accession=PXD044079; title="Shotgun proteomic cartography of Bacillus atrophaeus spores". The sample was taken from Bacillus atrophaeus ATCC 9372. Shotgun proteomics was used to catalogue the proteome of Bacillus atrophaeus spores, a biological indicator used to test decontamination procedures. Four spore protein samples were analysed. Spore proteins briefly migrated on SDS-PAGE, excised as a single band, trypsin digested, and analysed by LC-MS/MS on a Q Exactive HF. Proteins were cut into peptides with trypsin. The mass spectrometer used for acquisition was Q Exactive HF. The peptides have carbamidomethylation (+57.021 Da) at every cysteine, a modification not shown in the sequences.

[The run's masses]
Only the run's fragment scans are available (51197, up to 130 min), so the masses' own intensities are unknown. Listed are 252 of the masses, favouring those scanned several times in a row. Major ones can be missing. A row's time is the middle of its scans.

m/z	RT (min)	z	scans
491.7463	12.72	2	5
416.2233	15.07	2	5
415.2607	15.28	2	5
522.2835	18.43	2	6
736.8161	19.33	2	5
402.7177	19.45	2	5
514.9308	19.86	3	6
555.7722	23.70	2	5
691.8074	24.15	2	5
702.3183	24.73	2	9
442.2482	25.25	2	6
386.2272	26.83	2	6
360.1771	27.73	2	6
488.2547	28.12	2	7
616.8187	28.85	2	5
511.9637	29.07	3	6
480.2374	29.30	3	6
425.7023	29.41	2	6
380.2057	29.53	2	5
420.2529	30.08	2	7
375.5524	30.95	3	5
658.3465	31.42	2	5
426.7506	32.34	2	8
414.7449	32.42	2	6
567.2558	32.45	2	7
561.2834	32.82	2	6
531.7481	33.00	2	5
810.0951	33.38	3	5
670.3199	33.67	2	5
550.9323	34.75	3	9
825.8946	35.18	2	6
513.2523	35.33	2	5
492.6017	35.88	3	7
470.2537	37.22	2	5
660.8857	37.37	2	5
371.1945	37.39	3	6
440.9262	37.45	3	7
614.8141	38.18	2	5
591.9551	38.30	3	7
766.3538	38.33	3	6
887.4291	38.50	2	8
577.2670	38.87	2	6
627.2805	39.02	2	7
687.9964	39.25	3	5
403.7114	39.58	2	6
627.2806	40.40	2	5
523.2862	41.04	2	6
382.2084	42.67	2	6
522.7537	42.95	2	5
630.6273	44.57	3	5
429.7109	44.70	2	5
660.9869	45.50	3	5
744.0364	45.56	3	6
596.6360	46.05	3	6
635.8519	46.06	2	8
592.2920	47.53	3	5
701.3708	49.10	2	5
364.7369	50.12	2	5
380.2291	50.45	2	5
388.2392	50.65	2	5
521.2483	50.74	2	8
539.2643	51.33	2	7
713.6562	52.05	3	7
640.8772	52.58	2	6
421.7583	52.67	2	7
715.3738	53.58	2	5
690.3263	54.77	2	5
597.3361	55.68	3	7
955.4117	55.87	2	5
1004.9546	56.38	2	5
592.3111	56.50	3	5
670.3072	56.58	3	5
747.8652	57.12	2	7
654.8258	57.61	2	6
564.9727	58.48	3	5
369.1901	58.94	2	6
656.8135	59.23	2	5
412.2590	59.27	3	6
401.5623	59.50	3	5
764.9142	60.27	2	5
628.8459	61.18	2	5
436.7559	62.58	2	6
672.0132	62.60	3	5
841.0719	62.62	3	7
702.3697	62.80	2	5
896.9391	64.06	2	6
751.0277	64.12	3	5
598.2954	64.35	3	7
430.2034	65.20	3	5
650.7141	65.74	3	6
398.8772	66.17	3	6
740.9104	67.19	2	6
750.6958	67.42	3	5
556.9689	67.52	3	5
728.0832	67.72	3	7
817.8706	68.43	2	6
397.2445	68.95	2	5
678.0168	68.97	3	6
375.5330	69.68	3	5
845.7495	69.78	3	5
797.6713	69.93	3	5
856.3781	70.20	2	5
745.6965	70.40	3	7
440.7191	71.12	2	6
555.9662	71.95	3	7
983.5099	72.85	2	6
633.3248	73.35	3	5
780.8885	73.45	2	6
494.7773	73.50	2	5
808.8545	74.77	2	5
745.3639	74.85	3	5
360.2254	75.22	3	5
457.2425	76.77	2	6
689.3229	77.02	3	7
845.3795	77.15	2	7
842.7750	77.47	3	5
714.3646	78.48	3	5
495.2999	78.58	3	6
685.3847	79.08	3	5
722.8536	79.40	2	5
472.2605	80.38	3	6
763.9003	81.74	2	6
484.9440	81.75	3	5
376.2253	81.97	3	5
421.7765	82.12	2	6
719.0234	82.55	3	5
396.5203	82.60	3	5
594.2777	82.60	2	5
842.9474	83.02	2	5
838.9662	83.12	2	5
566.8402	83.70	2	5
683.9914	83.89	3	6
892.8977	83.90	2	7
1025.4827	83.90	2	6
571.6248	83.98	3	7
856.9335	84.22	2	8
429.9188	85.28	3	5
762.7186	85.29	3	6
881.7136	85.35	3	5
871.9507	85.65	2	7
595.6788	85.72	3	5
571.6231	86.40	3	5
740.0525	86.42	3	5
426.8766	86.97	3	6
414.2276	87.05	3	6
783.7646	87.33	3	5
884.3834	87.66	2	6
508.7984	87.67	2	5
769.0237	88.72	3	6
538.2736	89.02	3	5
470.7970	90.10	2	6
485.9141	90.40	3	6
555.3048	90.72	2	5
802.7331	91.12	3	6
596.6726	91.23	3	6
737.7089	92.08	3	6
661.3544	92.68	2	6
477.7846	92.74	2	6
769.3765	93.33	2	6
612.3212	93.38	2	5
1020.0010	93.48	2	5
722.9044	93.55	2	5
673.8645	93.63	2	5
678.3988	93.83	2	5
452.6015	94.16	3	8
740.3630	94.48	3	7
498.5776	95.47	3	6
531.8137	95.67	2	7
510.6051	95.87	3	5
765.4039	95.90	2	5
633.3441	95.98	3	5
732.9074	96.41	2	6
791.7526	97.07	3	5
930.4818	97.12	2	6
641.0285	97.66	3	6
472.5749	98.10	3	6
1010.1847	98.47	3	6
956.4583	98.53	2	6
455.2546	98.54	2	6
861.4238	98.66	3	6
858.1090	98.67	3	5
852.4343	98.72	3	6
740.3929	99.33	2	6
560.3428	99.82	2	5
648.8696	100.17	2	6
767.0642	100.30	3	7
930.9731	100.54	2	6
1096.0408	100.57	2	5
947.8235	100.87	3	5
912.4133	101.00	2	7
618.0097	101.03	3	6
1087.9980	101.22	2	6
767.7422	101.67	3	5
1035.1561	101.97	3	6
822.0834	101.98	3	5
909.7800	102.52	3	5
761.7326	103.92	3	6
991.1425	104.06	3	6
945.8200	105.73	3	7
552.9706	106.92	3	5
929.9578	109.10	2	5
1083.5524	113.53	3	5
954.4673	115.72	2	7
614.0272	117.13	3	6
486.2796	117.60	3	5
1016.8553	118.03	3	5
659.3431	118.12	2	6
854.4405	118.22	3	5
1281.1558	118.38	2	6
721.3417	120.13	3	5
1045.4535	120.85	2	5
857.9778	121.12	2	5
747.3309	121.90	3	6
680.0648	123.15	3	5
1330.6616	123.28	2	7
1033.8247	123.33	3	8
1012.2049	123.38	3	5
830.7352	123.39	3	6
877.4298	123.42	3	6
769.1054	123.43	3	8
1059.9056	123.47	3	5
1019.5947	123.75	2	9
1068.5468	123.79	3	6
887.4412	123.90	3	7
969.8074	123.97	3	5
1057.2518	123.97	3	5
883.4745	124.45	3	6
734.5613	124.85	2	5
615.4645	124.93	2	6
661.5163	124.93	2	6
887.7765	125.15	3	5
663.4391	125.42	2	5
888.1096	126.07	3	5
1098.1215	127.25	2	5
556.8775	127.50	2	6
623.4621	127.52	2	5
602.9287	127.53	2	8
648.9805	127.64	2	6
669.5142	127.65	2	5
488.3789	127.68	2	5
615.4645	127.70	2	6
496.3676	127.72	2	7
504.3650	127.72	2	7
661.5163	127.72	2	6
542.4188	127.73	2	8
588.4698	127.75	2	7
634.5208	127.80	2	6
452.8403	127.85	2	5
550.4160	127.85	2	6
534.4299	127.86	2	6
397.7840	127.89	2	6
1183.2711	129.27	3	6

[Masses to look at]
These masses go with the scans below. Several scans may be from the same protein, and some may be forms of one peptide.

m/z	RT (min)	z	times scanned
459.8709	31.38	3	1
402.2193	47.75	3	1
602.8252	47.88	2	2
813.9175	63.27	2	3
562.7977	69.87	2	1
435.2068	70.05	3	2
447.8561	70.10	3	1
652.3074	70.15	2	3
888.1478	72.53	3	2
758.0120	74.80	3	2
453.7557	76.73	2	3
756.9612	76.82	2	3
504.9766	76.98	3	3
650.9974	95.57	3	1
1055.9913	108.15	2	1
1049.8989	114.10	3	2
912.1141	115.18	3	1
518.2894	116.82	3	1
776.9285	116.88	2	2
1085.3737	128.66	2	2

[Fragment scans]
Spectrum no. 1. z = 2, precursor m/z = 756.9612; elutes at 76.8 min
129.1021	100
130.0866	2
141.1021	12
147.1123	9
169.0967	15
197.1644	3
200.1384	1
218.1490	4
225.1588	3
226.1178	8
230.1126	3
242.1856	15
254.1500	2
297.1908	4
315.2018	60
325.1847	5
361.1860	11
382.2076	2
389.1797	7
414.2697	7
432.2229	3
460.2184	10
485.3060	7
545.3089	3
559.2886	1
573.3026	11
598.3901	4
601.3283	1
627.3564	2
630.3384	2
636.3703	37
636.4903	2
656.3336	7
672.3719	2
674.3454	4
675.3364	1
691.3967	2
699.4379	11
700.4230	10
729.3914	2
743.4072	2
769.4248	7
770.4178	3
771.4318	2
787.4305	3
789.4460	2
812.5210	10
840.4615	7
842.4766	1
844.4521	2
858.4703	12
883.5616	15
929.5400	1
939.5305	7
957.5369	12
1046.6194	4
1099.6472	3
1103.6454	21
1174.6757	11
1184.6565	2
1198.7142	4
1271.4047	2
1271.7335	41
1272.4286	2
Call: LKPAGYALTIAVPAK
Certainty: 99%
Could also be: -
From: Spore cortex lytic enzyme (BATR1942_00375, A0ABN3Z4V8)
Labelled peaks:
mz,ion
129.1021,y(1)-H2O
315.2018,y(3)
1271.7335,y(13)
636.3703,y(13) 2+
1103.6454,y(11)
242.1856,b(2)
883.5616,y(9)
169.0967,internal-PA
141.1021,internal-PA-CO
1174.6757,y(12)
573.3026,internal-PAGYAL
699.4379,y(7)
460.2184,internal-PAGYA
700.4230,y(14) 2+
812.5210,y(8)
147.1123,y(1)
226.1178,internal-PAG
485.3060,y(5)
414.2697,y(4)
389.1797,internal-PAGY
1046.6194,y(10)
297.1908,y(3)-H2O
598.3901,y(6)
1198.7142,b(12)
218.1490,y(2)
1099.6472,b(11)
225.1588,b(2)-NH3
130.0866,y(1)-NH3
200.1384,y(2)-H2O

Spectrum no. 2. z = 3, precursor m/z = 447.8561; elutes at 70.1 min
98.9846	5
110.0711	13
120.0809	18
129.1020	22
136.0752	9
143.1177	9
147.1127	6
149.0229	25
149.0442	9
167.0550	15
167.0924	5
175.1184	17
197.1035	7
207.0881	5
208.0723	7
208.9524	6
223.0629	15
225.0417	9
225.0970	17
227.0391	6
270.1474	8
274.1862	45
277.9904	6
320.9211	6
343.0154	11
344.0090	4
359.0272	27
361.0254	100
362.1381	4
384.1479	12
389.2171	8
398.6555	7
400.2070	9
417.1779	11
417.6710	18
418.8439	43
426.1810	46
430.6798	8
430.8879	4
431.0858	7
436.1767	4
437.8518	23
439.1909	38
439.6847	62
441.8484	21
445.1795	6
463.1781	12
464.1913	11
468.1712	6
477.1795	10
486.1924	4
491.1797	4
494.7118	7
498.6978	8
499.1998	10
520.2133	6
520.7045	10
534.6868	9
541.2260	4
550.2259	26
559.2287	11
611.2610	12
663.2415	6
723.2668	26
Call: SHEVWFEDVR + a calcium ion in place of two protons (+37.947 Da) (site open)
Certainty: 90%
Could also be: -
From: Spore cortex lytic enzyme (BATR1942_00375, A0ABN3Z4V8)
Labelled peaks:
mz,ion
274.1862,y(2)
418.8439,y(9) 3+
550.2259,y(8)-H2O 2+
441.8484,precursor-H2O 3+
120.0809,imm(F)
175.1184,y(1)
225.0970,b(2)
110.0711,imm(H)
559.2287,y(8) 2+
477.1795,b(7) 2+
534.6868,b(8) 2+
389.2171,y(3)
494.7118,y(7) 2+
197.1035,a(2)
468.1712,b(7)-H2O 2+
445.1795,y(6) 2+
207.0881,b(2)-H2O
436.1767,y(6)-H2O 2+
486.1924,y(7)-NH3 2+

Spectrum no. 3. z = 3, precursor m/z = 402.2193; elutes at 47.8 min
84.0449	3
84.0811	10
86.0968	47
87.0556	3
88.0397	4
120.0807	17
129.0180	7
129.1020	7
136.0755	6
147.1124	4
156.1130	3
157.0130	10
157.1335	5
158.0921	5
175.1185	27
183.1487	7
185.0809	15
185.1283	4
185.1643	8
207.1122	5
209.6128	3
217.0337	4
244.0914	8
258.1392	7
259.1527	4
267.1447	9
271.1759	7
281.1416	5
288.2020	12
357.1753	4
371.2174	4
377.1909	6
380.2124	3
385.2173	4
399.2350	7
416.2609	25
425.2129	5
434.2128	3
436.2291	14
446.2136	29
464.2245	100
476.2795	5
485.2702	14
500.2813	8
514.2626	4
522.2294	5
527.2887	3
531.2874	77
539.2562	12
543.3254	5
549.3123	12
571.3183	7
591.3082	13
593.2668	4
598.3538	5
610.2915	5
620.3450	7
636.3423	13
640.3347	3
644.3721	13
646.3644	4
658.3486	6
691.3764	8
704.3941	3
Call: RYGSPIDQIR
Certainty: 99%
Could also be: -
From: Spore cortex lytic enzyme (BATR1942_00375, A0ABN3Z4V8)
Labelled peaks:
mz,ion
464.2245,b(4)
531.2874,y(4)
86.0968,imm(L/I)
446.2136,b(4)-H2O
175.1185,y(1)
416.2609,y(3)
436.2291,a(4)
644.3721,y(5)
288.2020,y(2)
244.0914,internal-DQ
399.2350,y(3)-NH3
271.1759,y(2)-NH3
377.1909,b(3)
136.0755,imm(Y)
281.1416,b(5) 2+
158.0921,y(1)-NH3
514.2626,y(4)-NH3
357.1753,internal-IDQ
371.2174,y(6) 2+
88.0397,imm(D)
84.0449,imm(Q-NH3)
Apparently also in the isolation window: KLQDLANSYR [z=3] - y(3) 425.2129, b(4) 485.2702, y(4) 539.2562, b(5) 598.3538, y(5) 610.2915

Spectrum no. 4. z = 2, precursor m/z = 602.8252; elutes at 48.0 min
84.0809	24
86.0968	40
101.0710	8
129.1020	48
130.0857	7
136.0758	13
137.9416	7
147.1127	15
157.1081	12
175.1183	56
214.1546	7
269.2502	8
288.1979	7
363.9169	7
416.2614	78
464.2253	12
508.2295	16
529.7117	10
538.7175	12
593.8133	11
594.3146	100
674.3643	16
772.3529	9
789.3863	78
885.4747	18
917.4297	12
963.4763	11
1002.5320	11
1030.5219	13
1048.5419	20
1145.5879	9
Same neutral mass as scan 3, in a different charge state and at about the same time. Shared peaks include that scan's b(4), y(1), y(2) and y(3).
Call: RYGSPIDQIR
Certainty: 99%
Could also be: -
From: Spore cortex lytic enzyme (BATR1942_00375, A0ABN3Z4V8)
Labelled peaks:
mz,ion
594.3146,precursor-NH3 2+
416.2614,y(3)
789.3863,b(7)
175.1183,y(1)
86.0968,imm(L/I)
1048.5419,y(9)
885.4747,y(8)
674.3643,b(6)
136.0758,imm(Y)
1030.5219,b(9)
157.1081,y(1)-H2O
464.2253,b(4)
917.4297,b(8)
1002.5320,a(9)
593.8133,precursor-H2O 2+
772.3529,b(7)-NH3
101.0710,imm(Q)
288.1979,y(2)

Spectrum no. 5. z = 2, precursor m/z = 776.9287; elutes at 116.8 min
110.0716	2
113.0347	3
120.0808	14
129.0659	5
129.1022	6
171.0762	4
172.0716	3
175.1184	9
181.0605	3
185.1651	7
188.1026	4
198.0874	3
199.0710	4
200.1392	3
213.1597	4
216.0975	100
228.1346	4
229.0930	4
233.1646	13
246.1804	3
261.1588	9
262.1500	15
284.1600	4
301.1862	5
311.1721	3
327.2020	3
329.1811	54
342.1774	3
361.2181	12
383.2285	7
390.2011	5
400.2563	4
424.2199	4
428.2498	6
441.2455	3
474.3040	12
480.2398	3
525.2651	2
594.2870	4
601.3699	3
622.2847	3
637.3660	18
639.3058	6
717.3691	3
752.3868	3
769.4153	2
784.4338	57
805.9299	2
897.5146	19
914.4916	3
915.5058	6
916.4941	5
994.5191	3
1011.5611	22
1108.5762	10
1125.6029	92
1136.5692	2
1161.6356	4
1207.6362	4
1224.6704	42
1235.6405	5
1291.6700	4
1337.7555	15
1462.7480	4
Call: TNLVNNIFYLVSR
Certainty: 99%
Could also be: -
From: Spore cortex lytic enzyme (BATR1942_00375, A0ABN3Z4V8)
Labelled peaks:
mz,ion
216.0975,b(2)
1125.6029,y(9)
784.4338,y(6)
329.1811,b(3)
1224.6704,y(10)
1011.5611,y(8)
897.5146,y(7)
637.3660,y(5)
262.1500,y(2)
1337.7555,y(11)
120.0808,imm(F)
233.1646,internal-IF-CO
474.3040,y(4)
361.2181,y(3)
1108.5762,y(9)-NH3
175.1184,y(1)
261.1588,internal-IF
185.1651,internal-LV-CO
428.2498,b(4)
639.3058,b(6)-NH3
916.4941,b(8)
301.1862,a(3)
400.2563,a(4)
213.1597,internal-LV
188.1026,a(2)
229.0930,internal-NN
228.1346,internal-NL
1207.6362,y(10)-NH3
199.0710,b(2)-NH3
424.2199,internal-IFY
198.0874,b(2)-H2O
327.2020,internal-NLV
200.1392,internal-NL-CO
441.2455,internal-NLVN
752.3868,b(7)-NH3
342.1774,internal-NNI
311.1721,b(3)-H2O
525.2651,b(5)-NH3
769.4153,b(7)

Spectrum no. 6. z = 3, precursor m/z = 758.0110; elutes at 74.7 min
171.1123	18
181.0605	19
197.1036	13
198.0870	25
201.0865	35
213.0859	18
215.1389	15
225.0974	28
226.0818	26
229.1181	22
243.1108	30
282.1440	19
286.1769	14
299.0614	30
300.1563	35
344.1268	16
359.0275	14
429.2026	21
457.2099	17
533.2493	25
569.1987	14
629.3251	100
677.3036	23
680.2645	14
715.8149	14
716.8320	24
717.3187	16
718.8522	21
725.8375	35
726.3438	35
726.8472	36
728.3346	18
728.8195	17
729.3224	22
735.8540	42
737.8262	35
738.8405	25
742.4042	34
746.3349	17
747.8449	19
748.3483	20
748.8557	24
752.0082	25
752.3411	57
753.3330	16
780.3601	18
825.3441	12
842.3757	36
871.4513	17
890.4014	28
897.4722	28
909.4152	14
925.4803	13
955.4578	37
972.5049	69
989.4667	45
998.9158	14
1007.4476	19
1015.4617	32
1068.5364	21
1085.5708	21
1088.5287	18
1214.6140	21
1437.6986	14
Call: not identified
Several fragments fit a peptide of similar m/z: EAVEITEIPAANEK [z=2] - b(2) 201.0865, b(3) 300.1563, y(6) 629.3251, y(7) 742.4042, y(8) 871.4513, y(9) 972.5049

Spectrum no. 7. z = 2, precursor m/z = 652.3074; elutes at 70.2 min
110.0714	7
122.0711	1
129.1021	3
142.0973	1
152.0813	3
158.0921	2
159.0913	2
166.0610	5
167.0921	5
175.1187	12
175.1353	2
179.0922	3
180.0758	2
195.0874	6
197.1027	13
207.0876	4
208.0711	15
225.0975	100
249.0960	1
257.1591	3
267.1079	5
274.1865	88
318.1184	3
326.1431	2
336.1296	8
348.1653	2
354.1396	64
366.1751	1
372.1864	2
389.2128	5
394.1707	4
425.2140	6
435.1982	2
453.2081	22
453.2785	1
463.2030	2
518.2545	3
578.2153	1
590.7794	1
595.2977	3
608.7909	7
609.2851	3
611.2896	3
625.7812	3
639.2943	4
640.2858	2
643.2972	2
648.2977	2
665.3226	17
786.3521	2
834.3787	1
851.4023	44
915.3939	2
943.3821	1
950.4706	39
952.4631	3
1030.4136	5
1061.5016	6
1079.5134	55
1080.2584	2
Relative to scan 2, the neutral mass is about 37.95 Da lighter. Recurring here: that scan's b(2), y(1), y(2) and y(3).
Call: SHEVWFEDVR
Certainty: 99%
Could also be: -
From: Spore cortex lytic enzyme (BATR1942_00375, A0ABN3Z4V8)
Labelled peaks:
mz,ion
225.0975,b(2)
274.1865,y(2)
354.1396,b(3)
1079.5134,y(8)
851.4023,y(6)
950.4706,y(7)
453.2081,b(4)
665.3226,y(5)
197.1027,a(2)
175.1187,y(1)
336.1296,b(3)-H2O
608.7909,y(9) 2+
110.0714,imm(H)
425.2140,a(4)
1061.5016,y(8)-H2O
389.2128,y(3)
267.1079,internal-HE
1030.4136,b(8)
207.0876,b(2)-H2O
518.2545,y(4)
257.1591,y(2)-NH3
786.3521,b(6)
158.0921,y(1)-NH3
643.2972,precursor-H2O 2+
159.0913,imm(W)
348.1653,internal-HEV-H2O
372.1864,y(3)-NH3
648.2977,y(5)-NH3
915.3939,b(7)
326.1431,a(3)
435.1982,b(4)-H2O
366.1751,internal-HEV
834.3787,y(6)-NH3
249.0960,internal-HE-H2O

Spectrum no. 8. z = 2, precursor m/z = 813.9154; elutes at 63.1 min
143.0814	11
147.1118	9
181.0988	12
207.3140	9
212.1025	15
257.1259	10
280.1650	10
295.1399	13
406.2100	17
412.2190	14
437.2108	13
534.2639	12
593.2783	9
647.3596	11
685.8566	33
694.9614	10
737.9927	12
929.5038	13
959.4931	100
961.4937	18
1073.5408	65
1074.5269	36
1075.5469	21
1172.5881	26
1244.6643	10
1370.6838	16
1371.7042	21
Call: AANPTVNPNTLQAGMK
Certainty: 99%
Could also be: -
From: Spore cortex lytic enzyme (BATR1942_00375, A0ABN3Z4V8)
Labelled peaks:
mz,ion
959.4931,y(9)
1073.5408,y(10)
685.8566,y(13) 2+
1172.5881,y(11)
1075.5469,b(11)-H2O
406.2100,y(4)
1370.6838,y(13)
212.1025,internal-NP
412.2190,internal-NPTV
437.2108,b(5)-H2O
534.2639,y(5)
647.3596,y(6)
143.0814,b(2)
257.1259,b(3)
147.1118,y(1)

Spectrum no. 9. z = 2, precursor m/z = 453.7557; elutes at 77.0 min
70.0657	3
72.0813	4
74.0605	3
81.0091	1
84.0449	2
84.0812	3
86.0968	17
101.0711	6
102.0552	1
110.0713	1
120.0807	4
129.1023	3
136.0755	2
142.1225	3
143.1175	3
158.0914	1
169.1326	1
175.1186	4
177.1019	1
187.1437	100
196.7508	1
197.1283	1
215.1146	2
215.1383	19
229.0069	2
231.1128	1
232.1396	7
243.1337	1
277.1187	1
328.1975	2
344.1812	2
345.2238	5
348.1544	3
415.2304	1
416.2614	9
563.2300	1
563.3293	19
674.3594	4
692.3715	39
Call: TIEFAIGR
Certainty: 99%
Could also be: -
From: Spore cortex lytic enzyme (BATR1942_00375, A0ABN3Z4V8)
Labelled peaks:
mz,ion
187.1437,a(2)
692.3715,y(6)
215.1383,b(2)
563.3293,y(5)
86.0968,imm(L/I)
416.2614,y(4)
232.1396,y(2)
345.2238,y(3)
674.3594,y(6)-H2O
175.1186,y(1)
120.0807,imm(F)
74.0605,a(1)
348.1544,internal-EFA
344.1812,b(3)
328.1975,y(3)-NH3
215.1146,y(2)-NH3
84.0449,imm(E-H2O)
243.1337,internal-IE
102.0552,imm(E)
197.1283,b(2)-H2O
277.1187,internal-EF
158.0914,y(1)-NH3

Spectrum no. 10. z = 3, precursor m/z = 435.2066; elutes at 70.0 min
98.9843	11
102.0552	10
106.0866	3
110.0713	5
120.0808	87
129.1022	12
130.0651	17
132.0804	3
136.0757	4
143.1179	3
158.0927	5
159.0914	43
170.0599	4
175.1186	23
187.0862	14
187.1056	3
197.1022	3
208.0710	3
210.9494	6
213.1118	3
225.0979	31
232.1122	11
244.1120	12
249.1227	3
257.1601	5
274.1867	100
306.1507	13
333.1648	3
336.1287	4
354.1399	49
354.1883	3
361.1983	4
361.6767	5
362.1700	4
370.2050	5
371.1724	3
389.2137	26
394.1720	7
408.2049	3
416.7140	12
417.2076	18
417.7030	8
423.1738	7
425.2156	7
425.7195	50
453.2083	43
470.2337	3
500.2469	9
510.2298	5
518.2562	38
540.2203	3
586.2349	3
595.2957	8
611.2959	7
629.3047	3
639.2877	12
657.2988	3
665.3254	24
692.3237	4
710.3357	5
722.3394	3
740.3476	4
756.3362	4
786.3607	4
Same neutral mass as scan 7, in a different charge state and at about the same time. Recurring here: scan 7's b(3), b(4), b(6), y(1), y(2), y(3), y(4) and y(5).
Call: SHEVWFEDVR
Certainty: 99%
Could also be: -
From: Spore cortex lytic enzyme (BATR1942_00375, A0ABN3Z4V8)
Labelled peaks:
mz,ion
274.1867,y(2)
120.0808,imm(F)
354.1399,b(3)
453.2083,b(4)
159.0914,imm(W)
518.2562,y(4)
225.0979,b(2)
389.2137,y(3)
665.3254,y(5)
175.1186,y(1)
639.2877,b(5)
102.0552,imm(E)
500.2469,y(4)-H2O
425.2156,a(4)
611.2959,a(5)
110.0713,imm(H)
158.0927,y(1)-NH3
257.1601,y(2)-NH3
786.3607,b(6)
336.1287,b(3)-H2O
333.1648,y(5) 2+
197.1022,a(2)

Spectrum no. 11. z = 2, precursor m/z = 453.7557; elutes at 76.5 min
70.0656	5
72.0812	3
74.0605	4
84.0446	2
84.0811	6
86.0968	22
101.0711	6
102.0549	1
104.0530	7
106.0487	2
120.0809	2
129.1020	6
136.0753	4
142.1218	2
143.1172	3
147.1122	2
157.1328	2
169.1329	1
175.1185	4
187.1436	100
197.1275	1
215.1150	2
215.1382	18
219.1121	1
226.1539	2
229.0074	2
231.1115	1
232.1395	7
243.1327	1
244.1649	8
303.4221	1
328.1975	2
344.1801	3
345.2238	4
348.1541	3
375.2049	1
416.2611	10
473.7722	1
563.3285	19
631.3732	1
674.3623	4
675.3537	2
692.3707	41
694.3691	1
The same precursor as scan 9 and at about the same time. Recurring here: scan 9's b(2), b(3), y(1), y(2), y(3), y(4), y(5) and y(6).
Call: TIEFAIGR
Certainty: 99%
Could also be: -
From: Spore cortex lytic enzyme (BATR1942_00375, A0ABN3Z4V8)
Labelled peaks:
mz,ion
187.1436,a(2)
692.3707,y(6)
86.0968,imm(L/I)
563.3285,y(5)
215.1382,b(2)
416.2611,y(4)
232.1395,y(2)
74.0605,a(1)
345.2238,y(3)
175.1185,y(1)
674.3623,y(6)-H2O
344.1801,b(3)
348.1541,internal-EFA
84.0446,imm(E-H2O)
328.1975,y(3)-NH3
215.1150,y(2)-NH3
120.0809,imm(F)
243.1327,internal-IE
197.1275,b(2)-H2O
102.0549,imm(E)
219.1121,internal-FA

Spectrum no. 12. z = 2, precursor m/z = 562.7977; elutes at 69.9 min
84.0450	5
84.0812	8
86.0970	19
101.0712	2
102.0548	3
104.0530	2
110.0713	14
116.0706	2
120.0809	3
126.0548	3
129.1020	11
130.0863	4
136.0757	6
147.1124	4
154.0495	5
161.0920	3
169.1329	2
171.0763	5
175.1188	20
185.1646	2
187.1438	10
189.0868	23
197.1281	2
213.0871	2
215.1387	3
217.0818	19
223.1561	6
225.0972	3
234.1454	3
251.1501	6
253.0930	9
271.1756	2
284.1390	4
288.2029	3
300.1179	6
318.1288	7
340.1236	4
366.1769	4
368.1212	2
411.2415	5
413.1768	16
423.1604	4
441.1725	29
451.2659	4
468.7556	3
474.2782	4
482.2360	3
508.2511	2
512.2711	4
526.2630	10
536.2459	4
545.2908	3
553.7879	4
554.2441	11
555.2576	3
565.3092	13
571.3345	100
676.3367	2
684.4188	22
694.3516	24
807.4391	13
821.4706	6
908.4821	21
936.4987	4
Call: TSDHIPWLR
Certainty: 99%
Could also be: -
From: Spore cortex lytic enzyme (BATR1942_00375, A0ABN3Z4V8)
Labelled peaks:
mz,ion
571.3345,y(4)
441.1725,b(4)
189.0868,b(2)
684.4188,y(5)
175.1188,y(1)
86.0970,imm(L/I)
413.1768,a(4)
110.0713,imm(H)
253.0930,internal-DH
251.1501,internal-HI
223.1561,internal-HI-CO
821.4706,y(6)
171.0763,b(2)-H2O
411.2415,y(6) 2+
553.7879,precursor-H2O 2+
340.1236,internal-SDH
423.1604,b(4)-H2O
366.1769,internal-DHI
284.1390,internal-PW
936.4987,y(7)
474.2782,y(3)
512.2711,y(8) 2+
536.2459,b(5)-H2O
288.2029,y(2)
225.0972,internal-DH-CO
161.0920,a(2)
468.7556,y(7) 2+
271.1756,y(2)-NH3
Apparently also in the isolation window: SETLENYIR [z=2] - b(2) 217.0818, b(3) 318.1288, y(3) 451.2659, y(4) 565.3092, y(5) 694.3516, y(6) 807.4391, y(7) 908.4821

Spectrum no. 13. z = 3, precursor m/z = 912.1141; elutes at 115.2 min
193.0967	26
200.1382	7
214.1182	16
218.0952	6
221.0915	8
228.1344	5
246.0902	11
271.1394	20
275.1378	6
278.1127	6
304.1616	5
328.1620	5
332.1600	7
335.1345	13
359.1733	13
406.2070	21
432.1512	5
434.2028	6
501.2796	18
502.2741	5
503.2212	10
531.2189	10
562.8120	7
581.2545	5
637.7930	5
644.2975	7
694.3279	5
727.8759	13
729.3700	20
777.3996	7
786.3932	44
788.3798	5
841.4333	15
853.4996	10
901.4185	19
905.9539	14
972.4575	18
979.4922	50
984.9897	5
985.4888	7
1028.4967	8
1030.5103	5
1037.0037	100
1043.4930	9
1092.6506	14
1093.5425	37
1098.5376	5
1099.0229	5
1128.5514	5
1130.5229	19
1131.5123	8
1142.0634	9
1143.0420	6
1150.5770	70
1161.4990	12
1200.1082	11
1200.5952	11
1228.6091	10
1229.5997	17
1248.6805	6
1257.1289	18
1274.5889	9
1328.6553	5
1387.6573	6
Call: GYGGVNIDFEQVSAGDRDLFTGFLR at M+1
Certainty: 99%
Could also be: -
From: Spore cortex lytic enzyme (BATR1942_00375, A0ABN3Z4V8)
Labelled peaks:
mz,ion
1037.0037,y(18) 2+
1150.5770,y(20) 2+
979.4922,y(17) 2+
1093.5425,y(19) 2+
193.0967,a(2)
406.2070,a(5)
271.1394,internal-GVN
1257.1289,y(23) 2+
214.1182,internal-VN
841.4333,y(15) 2+
905.9539,y(16) 2+
335.1345,b(4)
727.8759,y(13) 2+
1200.1082,y(21) 2+
531.2189,b(6)-NH3
853.4996,y(7)
1228.6091,y(22) 2+
1142.0634,y(20)-NH3 2+
221.0915,b(2)
1028.4967,y(18)-NH3 2+
200.1382,internal-NI-CO
562.8120,y(9) 2+
777.3996,y(14) 2+
644.2975,b(7)-NH3
434.2028,b(5)
278.1127,b(3)
228.1344,internal-NI
328.1620,internal-GGVN

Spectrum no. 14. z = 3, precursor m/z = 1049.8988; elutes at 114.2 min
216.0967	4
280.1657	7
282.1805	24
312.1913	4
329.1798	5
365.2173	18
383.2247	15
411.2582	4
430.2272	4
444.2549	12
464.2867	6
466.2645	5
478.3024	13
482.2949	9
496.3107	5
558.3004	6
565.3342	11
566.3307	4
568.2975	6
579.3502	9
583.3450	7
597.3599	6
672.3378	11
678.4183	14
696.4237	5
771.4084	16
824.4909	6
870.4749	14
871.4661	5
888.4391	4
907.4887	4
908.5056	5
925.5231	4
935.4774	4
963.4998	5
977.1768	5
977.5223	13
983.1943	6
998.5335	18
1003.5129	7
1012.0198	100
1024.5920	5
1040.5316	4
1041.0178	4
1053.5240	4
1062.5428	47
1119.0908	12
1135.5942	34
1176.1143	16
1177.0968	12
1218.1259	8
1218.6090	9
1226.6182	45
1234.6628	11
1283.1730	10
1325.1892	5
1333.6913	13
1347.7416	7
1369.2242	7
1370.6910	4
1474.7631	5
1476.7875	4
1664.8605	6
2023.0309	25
Call: VTPLATITNLTPGGFSTELVHQVVNNPTAR
Certainty: 99%
Could also be: -
From: Spore cortex lytic enzyme (BATR1942_00375, A0ABN3Z4V8)
Labelled peaks:
mz,ion
1012.0198,y(19) 2+
1062.5428,y(20) 2+
1226.6182,y(23) 2+
1135.5942,y(10)
2023.0309,y(19)
282.1805,internal-PLA
998.5335,y(9)
1176.1143,y(22) 2+
771.4084,y(7)
383.2247,internal-TPLA
678.4183,b(7)-H2O
870.4749,y(8)
1333.6913,y(25) 2+
444.2549,y(4)
1119.0908,y(21) 2+
565.3342,b(6)-H2O
672.3378,y(6)
1234.6628,y(11)
1283.1730,y(24) 2+
482.2949,b(5)
1218.1259,y(23)-NH3 2+
1003.5129,y(19)-NH3 2+
1369.2242,y(26) 2+
583.3450,b(6)
1347.7416,y(12)
280.1657,b(3)-H2O
1664.8605,y(15)
983.1943,y(28) 3+
464.2867,b(5)-H2O
597.3599,internal-PLATIT
568.2975,y(10) 2+
558.3004,y(5)
696.4237,b(7)
1325.1892,y(25)-NH3 2+
963.4998,y(18) 2+
1024.5920,b(10)
496.3107,internal-PLATI
329.1798,internal-ITN
216.0967,internal-TN
1476.7875,y(13)
411.2582,b(4)
312.1913,internal-TPL
1053.5240,y(20)-H2O 2+
430.2272,internal-TITN

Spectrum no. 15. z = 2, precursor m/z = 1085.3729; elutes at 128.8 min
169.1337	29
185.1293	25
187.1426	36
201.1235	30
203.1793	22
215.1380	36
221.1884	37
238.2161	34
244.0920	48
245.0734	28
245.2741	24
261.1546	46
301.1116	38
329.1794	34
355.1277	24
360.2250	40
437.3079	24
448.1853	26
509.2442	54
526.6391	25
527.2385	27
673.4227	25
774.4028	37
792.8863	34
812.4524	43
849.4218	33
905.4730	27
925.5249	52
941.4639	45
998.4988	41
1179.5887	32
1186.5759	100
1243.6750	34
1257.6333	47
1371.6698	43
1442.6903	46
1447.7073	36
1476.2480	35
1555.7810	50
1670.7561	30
Call: unassigned
Several fragments fit a peptide of similar m/z: NEGFKELLDTLADHLLANAPESVEEALGQK [z=3] - b(2) 244.0920, b(3) 301.1116, b(4) 448.1853, y(7) 774.4028, y(12) 1257.6333, y(13) 1371.6698

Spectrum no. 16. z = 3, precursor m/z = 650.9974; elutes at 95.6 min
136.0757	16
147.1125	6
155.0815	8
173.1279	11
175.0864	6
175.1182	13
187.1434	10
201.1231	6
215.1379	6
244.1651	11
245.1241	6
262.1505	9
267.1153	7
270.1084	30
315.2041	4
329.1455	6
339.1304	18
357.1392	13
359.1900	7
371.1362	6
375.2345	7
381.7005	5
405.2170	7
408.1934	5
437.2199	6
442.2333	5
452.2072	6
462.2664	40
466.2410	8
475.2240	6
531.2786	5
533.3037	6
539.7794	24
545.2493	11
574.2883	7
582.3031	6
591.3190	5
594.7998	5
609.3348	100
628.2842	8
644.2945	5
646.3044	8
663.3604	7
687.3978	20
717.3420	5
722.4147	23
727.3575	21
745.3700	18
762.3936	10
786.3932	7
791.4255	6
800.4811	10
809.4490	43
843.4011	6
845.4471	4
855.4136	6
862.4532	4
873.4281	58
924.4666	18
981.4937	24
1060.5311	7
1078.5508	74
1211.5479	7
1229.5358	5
Call: M(ox)FIHTVQPGDSLFSISR
Certainty: 99%
Could also be: -
From: Spore cortex lytic enzyme (BATR1942_00375, A0ABN3Z4V8)
Labelled peaks:
mz,ion
609.3348,y(5)
1078.5508,y(10)
873.4281,b(7)
809.4490,y(7)
462.2664,y(4)
270.1084,internal-PGD
981.4937,y(9)
539.7794,y(10) 2+
722.4147,y(6)
727.3575,b(6)-H2O
745.3700,b(6)
357.1392,internal-PGDS
175.1182,y(1)
173.1279,internal-TV-CO
545.2493,b(4)
262.1505,y(2)
466.2410,internal-HTVQ
628.2842,b(5)-H2O
646.3044,b(5)
155.0815,internal-PG
1060.5311,y(10)-H2O
267.1153,a(2)
1211.5479,b(11)-H2O
375.2345,y(3)
855.4136,b(7)-H2O
201.1231,internal-TV
582.3031,b(5)-CH4SO
437.2199,b(7) 2+
245.1241,y(2)-NH3
591.3190,y(5)-H2O
408.1934,b(3)
594.7998,y(11)-H2O 2+

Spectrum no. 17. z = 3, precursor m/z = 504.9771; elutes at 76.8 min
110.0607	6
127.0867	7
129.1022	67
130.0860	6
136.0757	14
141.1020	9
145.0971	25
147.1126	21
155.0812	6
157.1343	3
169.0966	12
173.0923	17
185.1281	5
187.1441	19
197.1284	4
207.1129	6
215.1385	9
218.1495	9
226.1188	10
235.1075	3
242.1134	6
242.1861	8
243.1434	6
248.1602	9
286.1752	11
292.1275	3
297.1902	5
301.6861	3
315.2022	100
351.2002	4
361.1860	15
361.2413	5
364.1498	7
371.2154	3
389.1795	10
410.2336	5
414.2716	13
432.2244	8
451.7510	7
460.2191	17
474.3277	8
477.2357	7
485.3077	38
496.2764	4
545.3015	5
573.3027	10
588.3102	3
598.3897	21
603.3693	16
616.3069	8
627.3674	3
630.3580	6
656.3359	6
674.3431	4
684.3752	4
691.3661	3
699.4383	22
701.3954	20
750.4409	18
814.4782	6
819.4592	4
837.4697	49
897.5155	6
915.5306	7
Same neutral mass as scan 1, in a different charge state and at about the same time. Shared peaks include scan 1's b(2), y(1), y(2), y(3), y(4), y(5), y(6) and y(7).
Call: LKPAGYALTIAVPAK
Certainty: 99%
Could also be: -
From: Spore cortex lytic enzyme (BATR1942_00375, A0ABN3Z4V8)
Labelled peaks:
mz,ion
315.2022,y(3)
129.1022,y(1)-H2O
485.3077,y(5)
699.4383,y(7)
147.1126,y(1)
598.3897,y(6)
701.3954,b(7)
460.2191,internal-PAGYA
136.0757,imm(Y)
414.2716,y(4)
286.1752,internal-ALT
573.3027,internal-PAGYAL
389.1795,internal-PAGY
226.1188,internal-PAG
218.1495,y(2)
242.1861,b(2)
915.5306,b(9)
130.0860,y(1)-NH3
814.4782,b(8)
630.3580,b(6)
897.5155,b(9)-H2O
297.1902,y(3)-H2O
684.3752,b(7)-NH3
351.2002,b(7) 2+
197.1284,b(4)-NH3 2+
292.1275,internal-AGY
627.3674,y(13)-H2O 2+
Apparently also in the isolation window: ATSFELLTK [z=2] - b(2) 173.0923, y(2) 248.1602, y(3) 361.2413, y(4) 474.3277, y(5) 603.3693, y(6) 750.4409, y(7) 837.4697

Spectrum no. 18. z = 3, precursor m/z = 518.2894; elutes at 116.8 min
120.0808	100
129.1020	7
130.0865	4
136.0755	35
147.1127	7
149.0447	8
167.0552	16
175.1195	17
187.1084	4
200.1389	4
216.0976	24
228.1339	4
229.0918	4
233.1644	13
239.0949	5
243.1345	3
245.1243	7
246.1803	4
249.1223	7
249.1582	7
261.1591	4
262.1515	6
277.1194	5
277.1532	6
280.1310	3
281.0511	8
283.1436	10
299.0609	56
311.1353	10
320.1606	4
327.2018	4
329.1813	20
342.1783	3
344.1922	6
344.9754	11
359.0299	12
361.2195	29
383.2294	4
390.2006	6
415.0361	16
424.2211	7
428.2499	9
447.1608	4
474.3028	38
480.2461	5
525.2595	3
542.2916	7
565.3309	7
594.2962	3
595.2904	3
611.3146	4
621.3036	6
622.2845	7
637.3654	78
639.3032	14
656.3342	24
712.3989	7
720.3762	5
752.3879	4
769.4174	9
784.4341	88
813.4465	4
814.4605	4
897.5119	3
The same neutral mass as scan 5, at another charge and at about the same time. Shared peaks include scan 5's b(7), y(1), y(2), y(3), y(4), y(5), y(6) and y(7).
Call: TNLVNNIFYLVSR
Certainty: 99%
Could also be: -
From: Spore cortex lytic enzyme (BATR1942_00375, A0ABN3Z4V8)
Labelled peaks:
mz,ion
120.0808,imm(F)
784.4341,y(6)
637.3654,y(5)
474.3028,y(4)
136.0755,imm(Y)
361.2195,y(3)
656.3342,b(6)
216.0976,b(2)
329.1813,b(3)
175.1195,y(1)
639.3032,b(6)-NH3
233.1644,internal-IF-CO
428.2499,b(4)
769.4174,b(7)
542.2916,b(5)
424.2211,internal-IFY
249.1582,internal-YL-CO
245.1243,y(2)-NH3
262.1515,y(2)
344.1922,y(3)-NH3
277.1532,internal-YL
261.1591,internal-IF
187.1084,internal-VS
752.3879,b(7)-NH3
229.0918,internal-NN
228.1339,internal-NL
200.1389,internal-NL-CO
327.2018,internal-NLV
342.1783,internal-NNI
897.5119,y(7)

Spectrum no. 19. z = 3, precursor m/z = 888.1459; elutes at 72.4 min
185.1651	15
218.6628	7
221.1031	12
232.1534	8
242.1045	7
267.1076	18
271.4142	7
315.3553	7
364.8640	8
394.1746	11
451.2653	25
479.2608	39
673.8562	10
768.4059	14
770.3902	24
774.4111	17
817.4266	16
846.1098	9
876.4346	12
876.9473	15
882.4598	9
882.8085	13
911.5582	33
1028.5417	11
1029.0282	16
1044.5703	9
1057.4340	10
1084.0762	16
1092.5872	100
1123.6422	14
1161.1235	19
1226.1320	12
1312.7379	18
Call: no reliable match

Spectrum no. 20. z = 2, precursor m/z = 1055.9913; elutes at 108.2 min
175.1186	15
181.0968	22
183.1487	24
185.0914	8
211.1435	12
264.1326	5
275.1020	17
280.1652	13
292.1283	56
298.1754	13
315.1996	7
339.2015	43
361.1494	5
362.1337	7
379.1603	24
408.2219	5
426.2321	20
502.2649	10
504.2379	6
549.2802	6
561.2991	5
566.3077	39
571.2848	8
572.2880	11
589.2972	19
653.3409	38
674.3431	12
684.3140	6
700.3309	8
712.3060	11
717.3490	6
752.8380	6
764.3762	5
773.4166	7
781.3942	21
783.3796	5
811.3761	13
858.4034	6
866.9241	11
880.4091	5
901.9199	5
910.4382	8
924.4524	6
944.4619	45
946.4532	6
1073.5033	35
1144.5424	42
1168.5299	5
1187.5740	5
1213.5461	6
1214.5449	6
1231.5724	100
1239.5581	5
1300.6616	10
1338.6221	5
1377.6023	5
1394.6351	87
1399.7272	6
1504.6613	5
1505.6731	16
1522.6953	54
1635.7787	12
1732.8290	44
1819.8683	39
Call: YQSPIQYSAEYQSPFFR
Certainty: 90%
Could also be: -
From: Spore cortex lytic enzyme (BATR1942_00375, A0ABN3Z4V8)
Labelled peaks:
mz,ion
1231.5724,y(10)
1394.6351,y(11)
292.1283,b(2)
1522.6953,y(12)
944.4619,y(7)
1732.8290,y(14)
339.2015,internal-PIQ
1144.5424,y(9)
566.3077,y(4)
1819.8683,y(15)
653.3409,y(5)
1073.5033,y(8)
379.1603,b(3)
183.1487,internal-PI-CO
781.3942,y(6)
426.2321,internal-QSPI
589.2972,b(5)
275.1020,b(2)-NH3
1505.6731,y(12)-NH3
175.1186,y(1)
280.1652,internal-SPI-H2O
298.1754,internal-SPI
1635.7787,y(13)
211.1435,internal-PI
866.9241,y(14) 2+
502.2649,internal-PIQY
185.0914,internal-SP
910.4382,y(15) 2+
700.3309,b(6)-NH3
571.2848,b(5)-H2O
362.1337,b(3)-NH3
717.3490,b(6)
858.4034,y(14)-NH3 2+
1214.5449,y(10)-NH3
549.2802,y(4)-NH3
752.8380,y(12)-H2O 2+
264.1326,a(2)
901.9199,y(15)-NH3 2+
764.3762,y(6)-NH3
561.2991,a(5)
361.1494,b(3)-H2O
1377.6023,y(11)-NH3

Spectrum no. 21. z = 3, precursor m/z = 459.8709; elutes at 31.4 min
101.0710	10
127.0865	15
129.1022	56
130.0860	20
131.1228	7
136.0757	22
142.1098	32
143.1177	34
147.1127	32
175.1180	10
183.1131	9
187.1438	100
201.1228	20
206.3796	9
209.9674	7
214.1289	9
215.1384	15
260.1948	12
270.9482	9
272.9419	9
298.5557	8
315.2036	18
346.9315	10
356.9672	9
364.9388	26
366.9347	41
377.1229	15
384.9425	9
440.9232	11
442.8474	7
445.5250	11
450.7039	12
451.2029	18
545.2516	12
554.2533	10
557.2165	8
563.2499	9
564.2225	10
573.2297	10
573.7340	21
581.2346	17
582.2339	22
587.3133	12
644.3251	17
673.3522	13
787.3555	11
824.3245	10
Call: unknown

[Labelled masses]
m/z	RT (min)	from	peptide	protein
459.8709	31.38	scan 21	unknown	-
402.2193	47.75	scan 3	RYGSPIDQIR	Spore cortex lytic enzyme (A0ABN3Z4V8)
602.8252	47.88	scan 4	RYGSPIDQIR	Spore cortex lytic enzyme (A0ABN3Z4V8)
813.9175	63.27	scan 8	AANPTVNPNTLQAGMK	Spore cortex lytic enzyme (A0ABN3Z4V8)
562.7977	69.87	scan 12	TSDHIPWLR	Spore cortex lytic enzyme (A0ABN3Z4V8)
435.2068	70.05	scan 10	SHEVWFEDVR	Spore cortex lytic enzyme (A0ABN3Z4V8)
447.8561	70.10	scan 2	SHEVWFEDVR plus a calcium ion in place of two protons (+37.947 Da), site not determined	Spore cortex lytic enzyme (A0ABN3Z4V8)
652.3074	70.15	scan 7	SHEVWFEDVR	Spore cortex lytic enzyme (A0ABN3Z4V8)
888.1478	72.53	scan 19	unknown	-
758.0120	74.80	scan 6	unknown	-
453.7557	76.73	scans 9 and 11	TIEFAIGR	Spore cortex lytic enzyme (A0ABN3Z4V8)
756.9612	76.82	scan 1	LKPAGYALTIAVPAK	Spore cortex lytic enzyme (A0ABN3Z4V8)
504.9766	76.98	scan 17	LKPAGYALTIAVPAK	Spore cortex lytic enzyme (A0ABN3Z4V8)
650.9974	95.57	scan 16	M(ox)FIHTVQPGDSLFSISR	Spore cortex lytic enzyme (A0ABN3Z4V8)
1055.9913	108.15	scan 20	YQSPIQYSAEYQSPFFR	Spore cortex lytic enzyme (A0ABN3Z4V8)
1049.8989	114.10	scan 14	VTPLATITNLTPGGFSTELVHQVVNNPTAR	Spore cortex lytic enzyme (A0ABN3Z4V8)
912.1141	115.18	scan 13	GYGGVNIDFEQVSAGDRDLFTGFLR at M+1	Spore cortex lytic enzyme (A0ABN3Z4V8)
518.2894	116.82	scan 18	TNLVNNIFYLVSR	Spore cortex lytic enzyme (A0ABN3Z4V8)
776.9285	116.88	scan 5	TNLVNNIFYLVSR	Spore cortex lytic enzyme (A0ABN3Z4V8)
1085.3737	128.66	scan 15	unknown	-

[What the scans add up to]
- Scans 1, 2, 3, 4, 5, 7, 8, 9, 10, 11, 12, 13, 14, 16, 17, 18 and 20: 11 peptides of Spore cortex lytic enzyme (BATR1942_00375, A0ABN3Z4V8). These scans cover residues 1-27, 74-89, 160-202, 204-228, 234-257, 297-304, 346-362 and 370-379 of its 421 residues.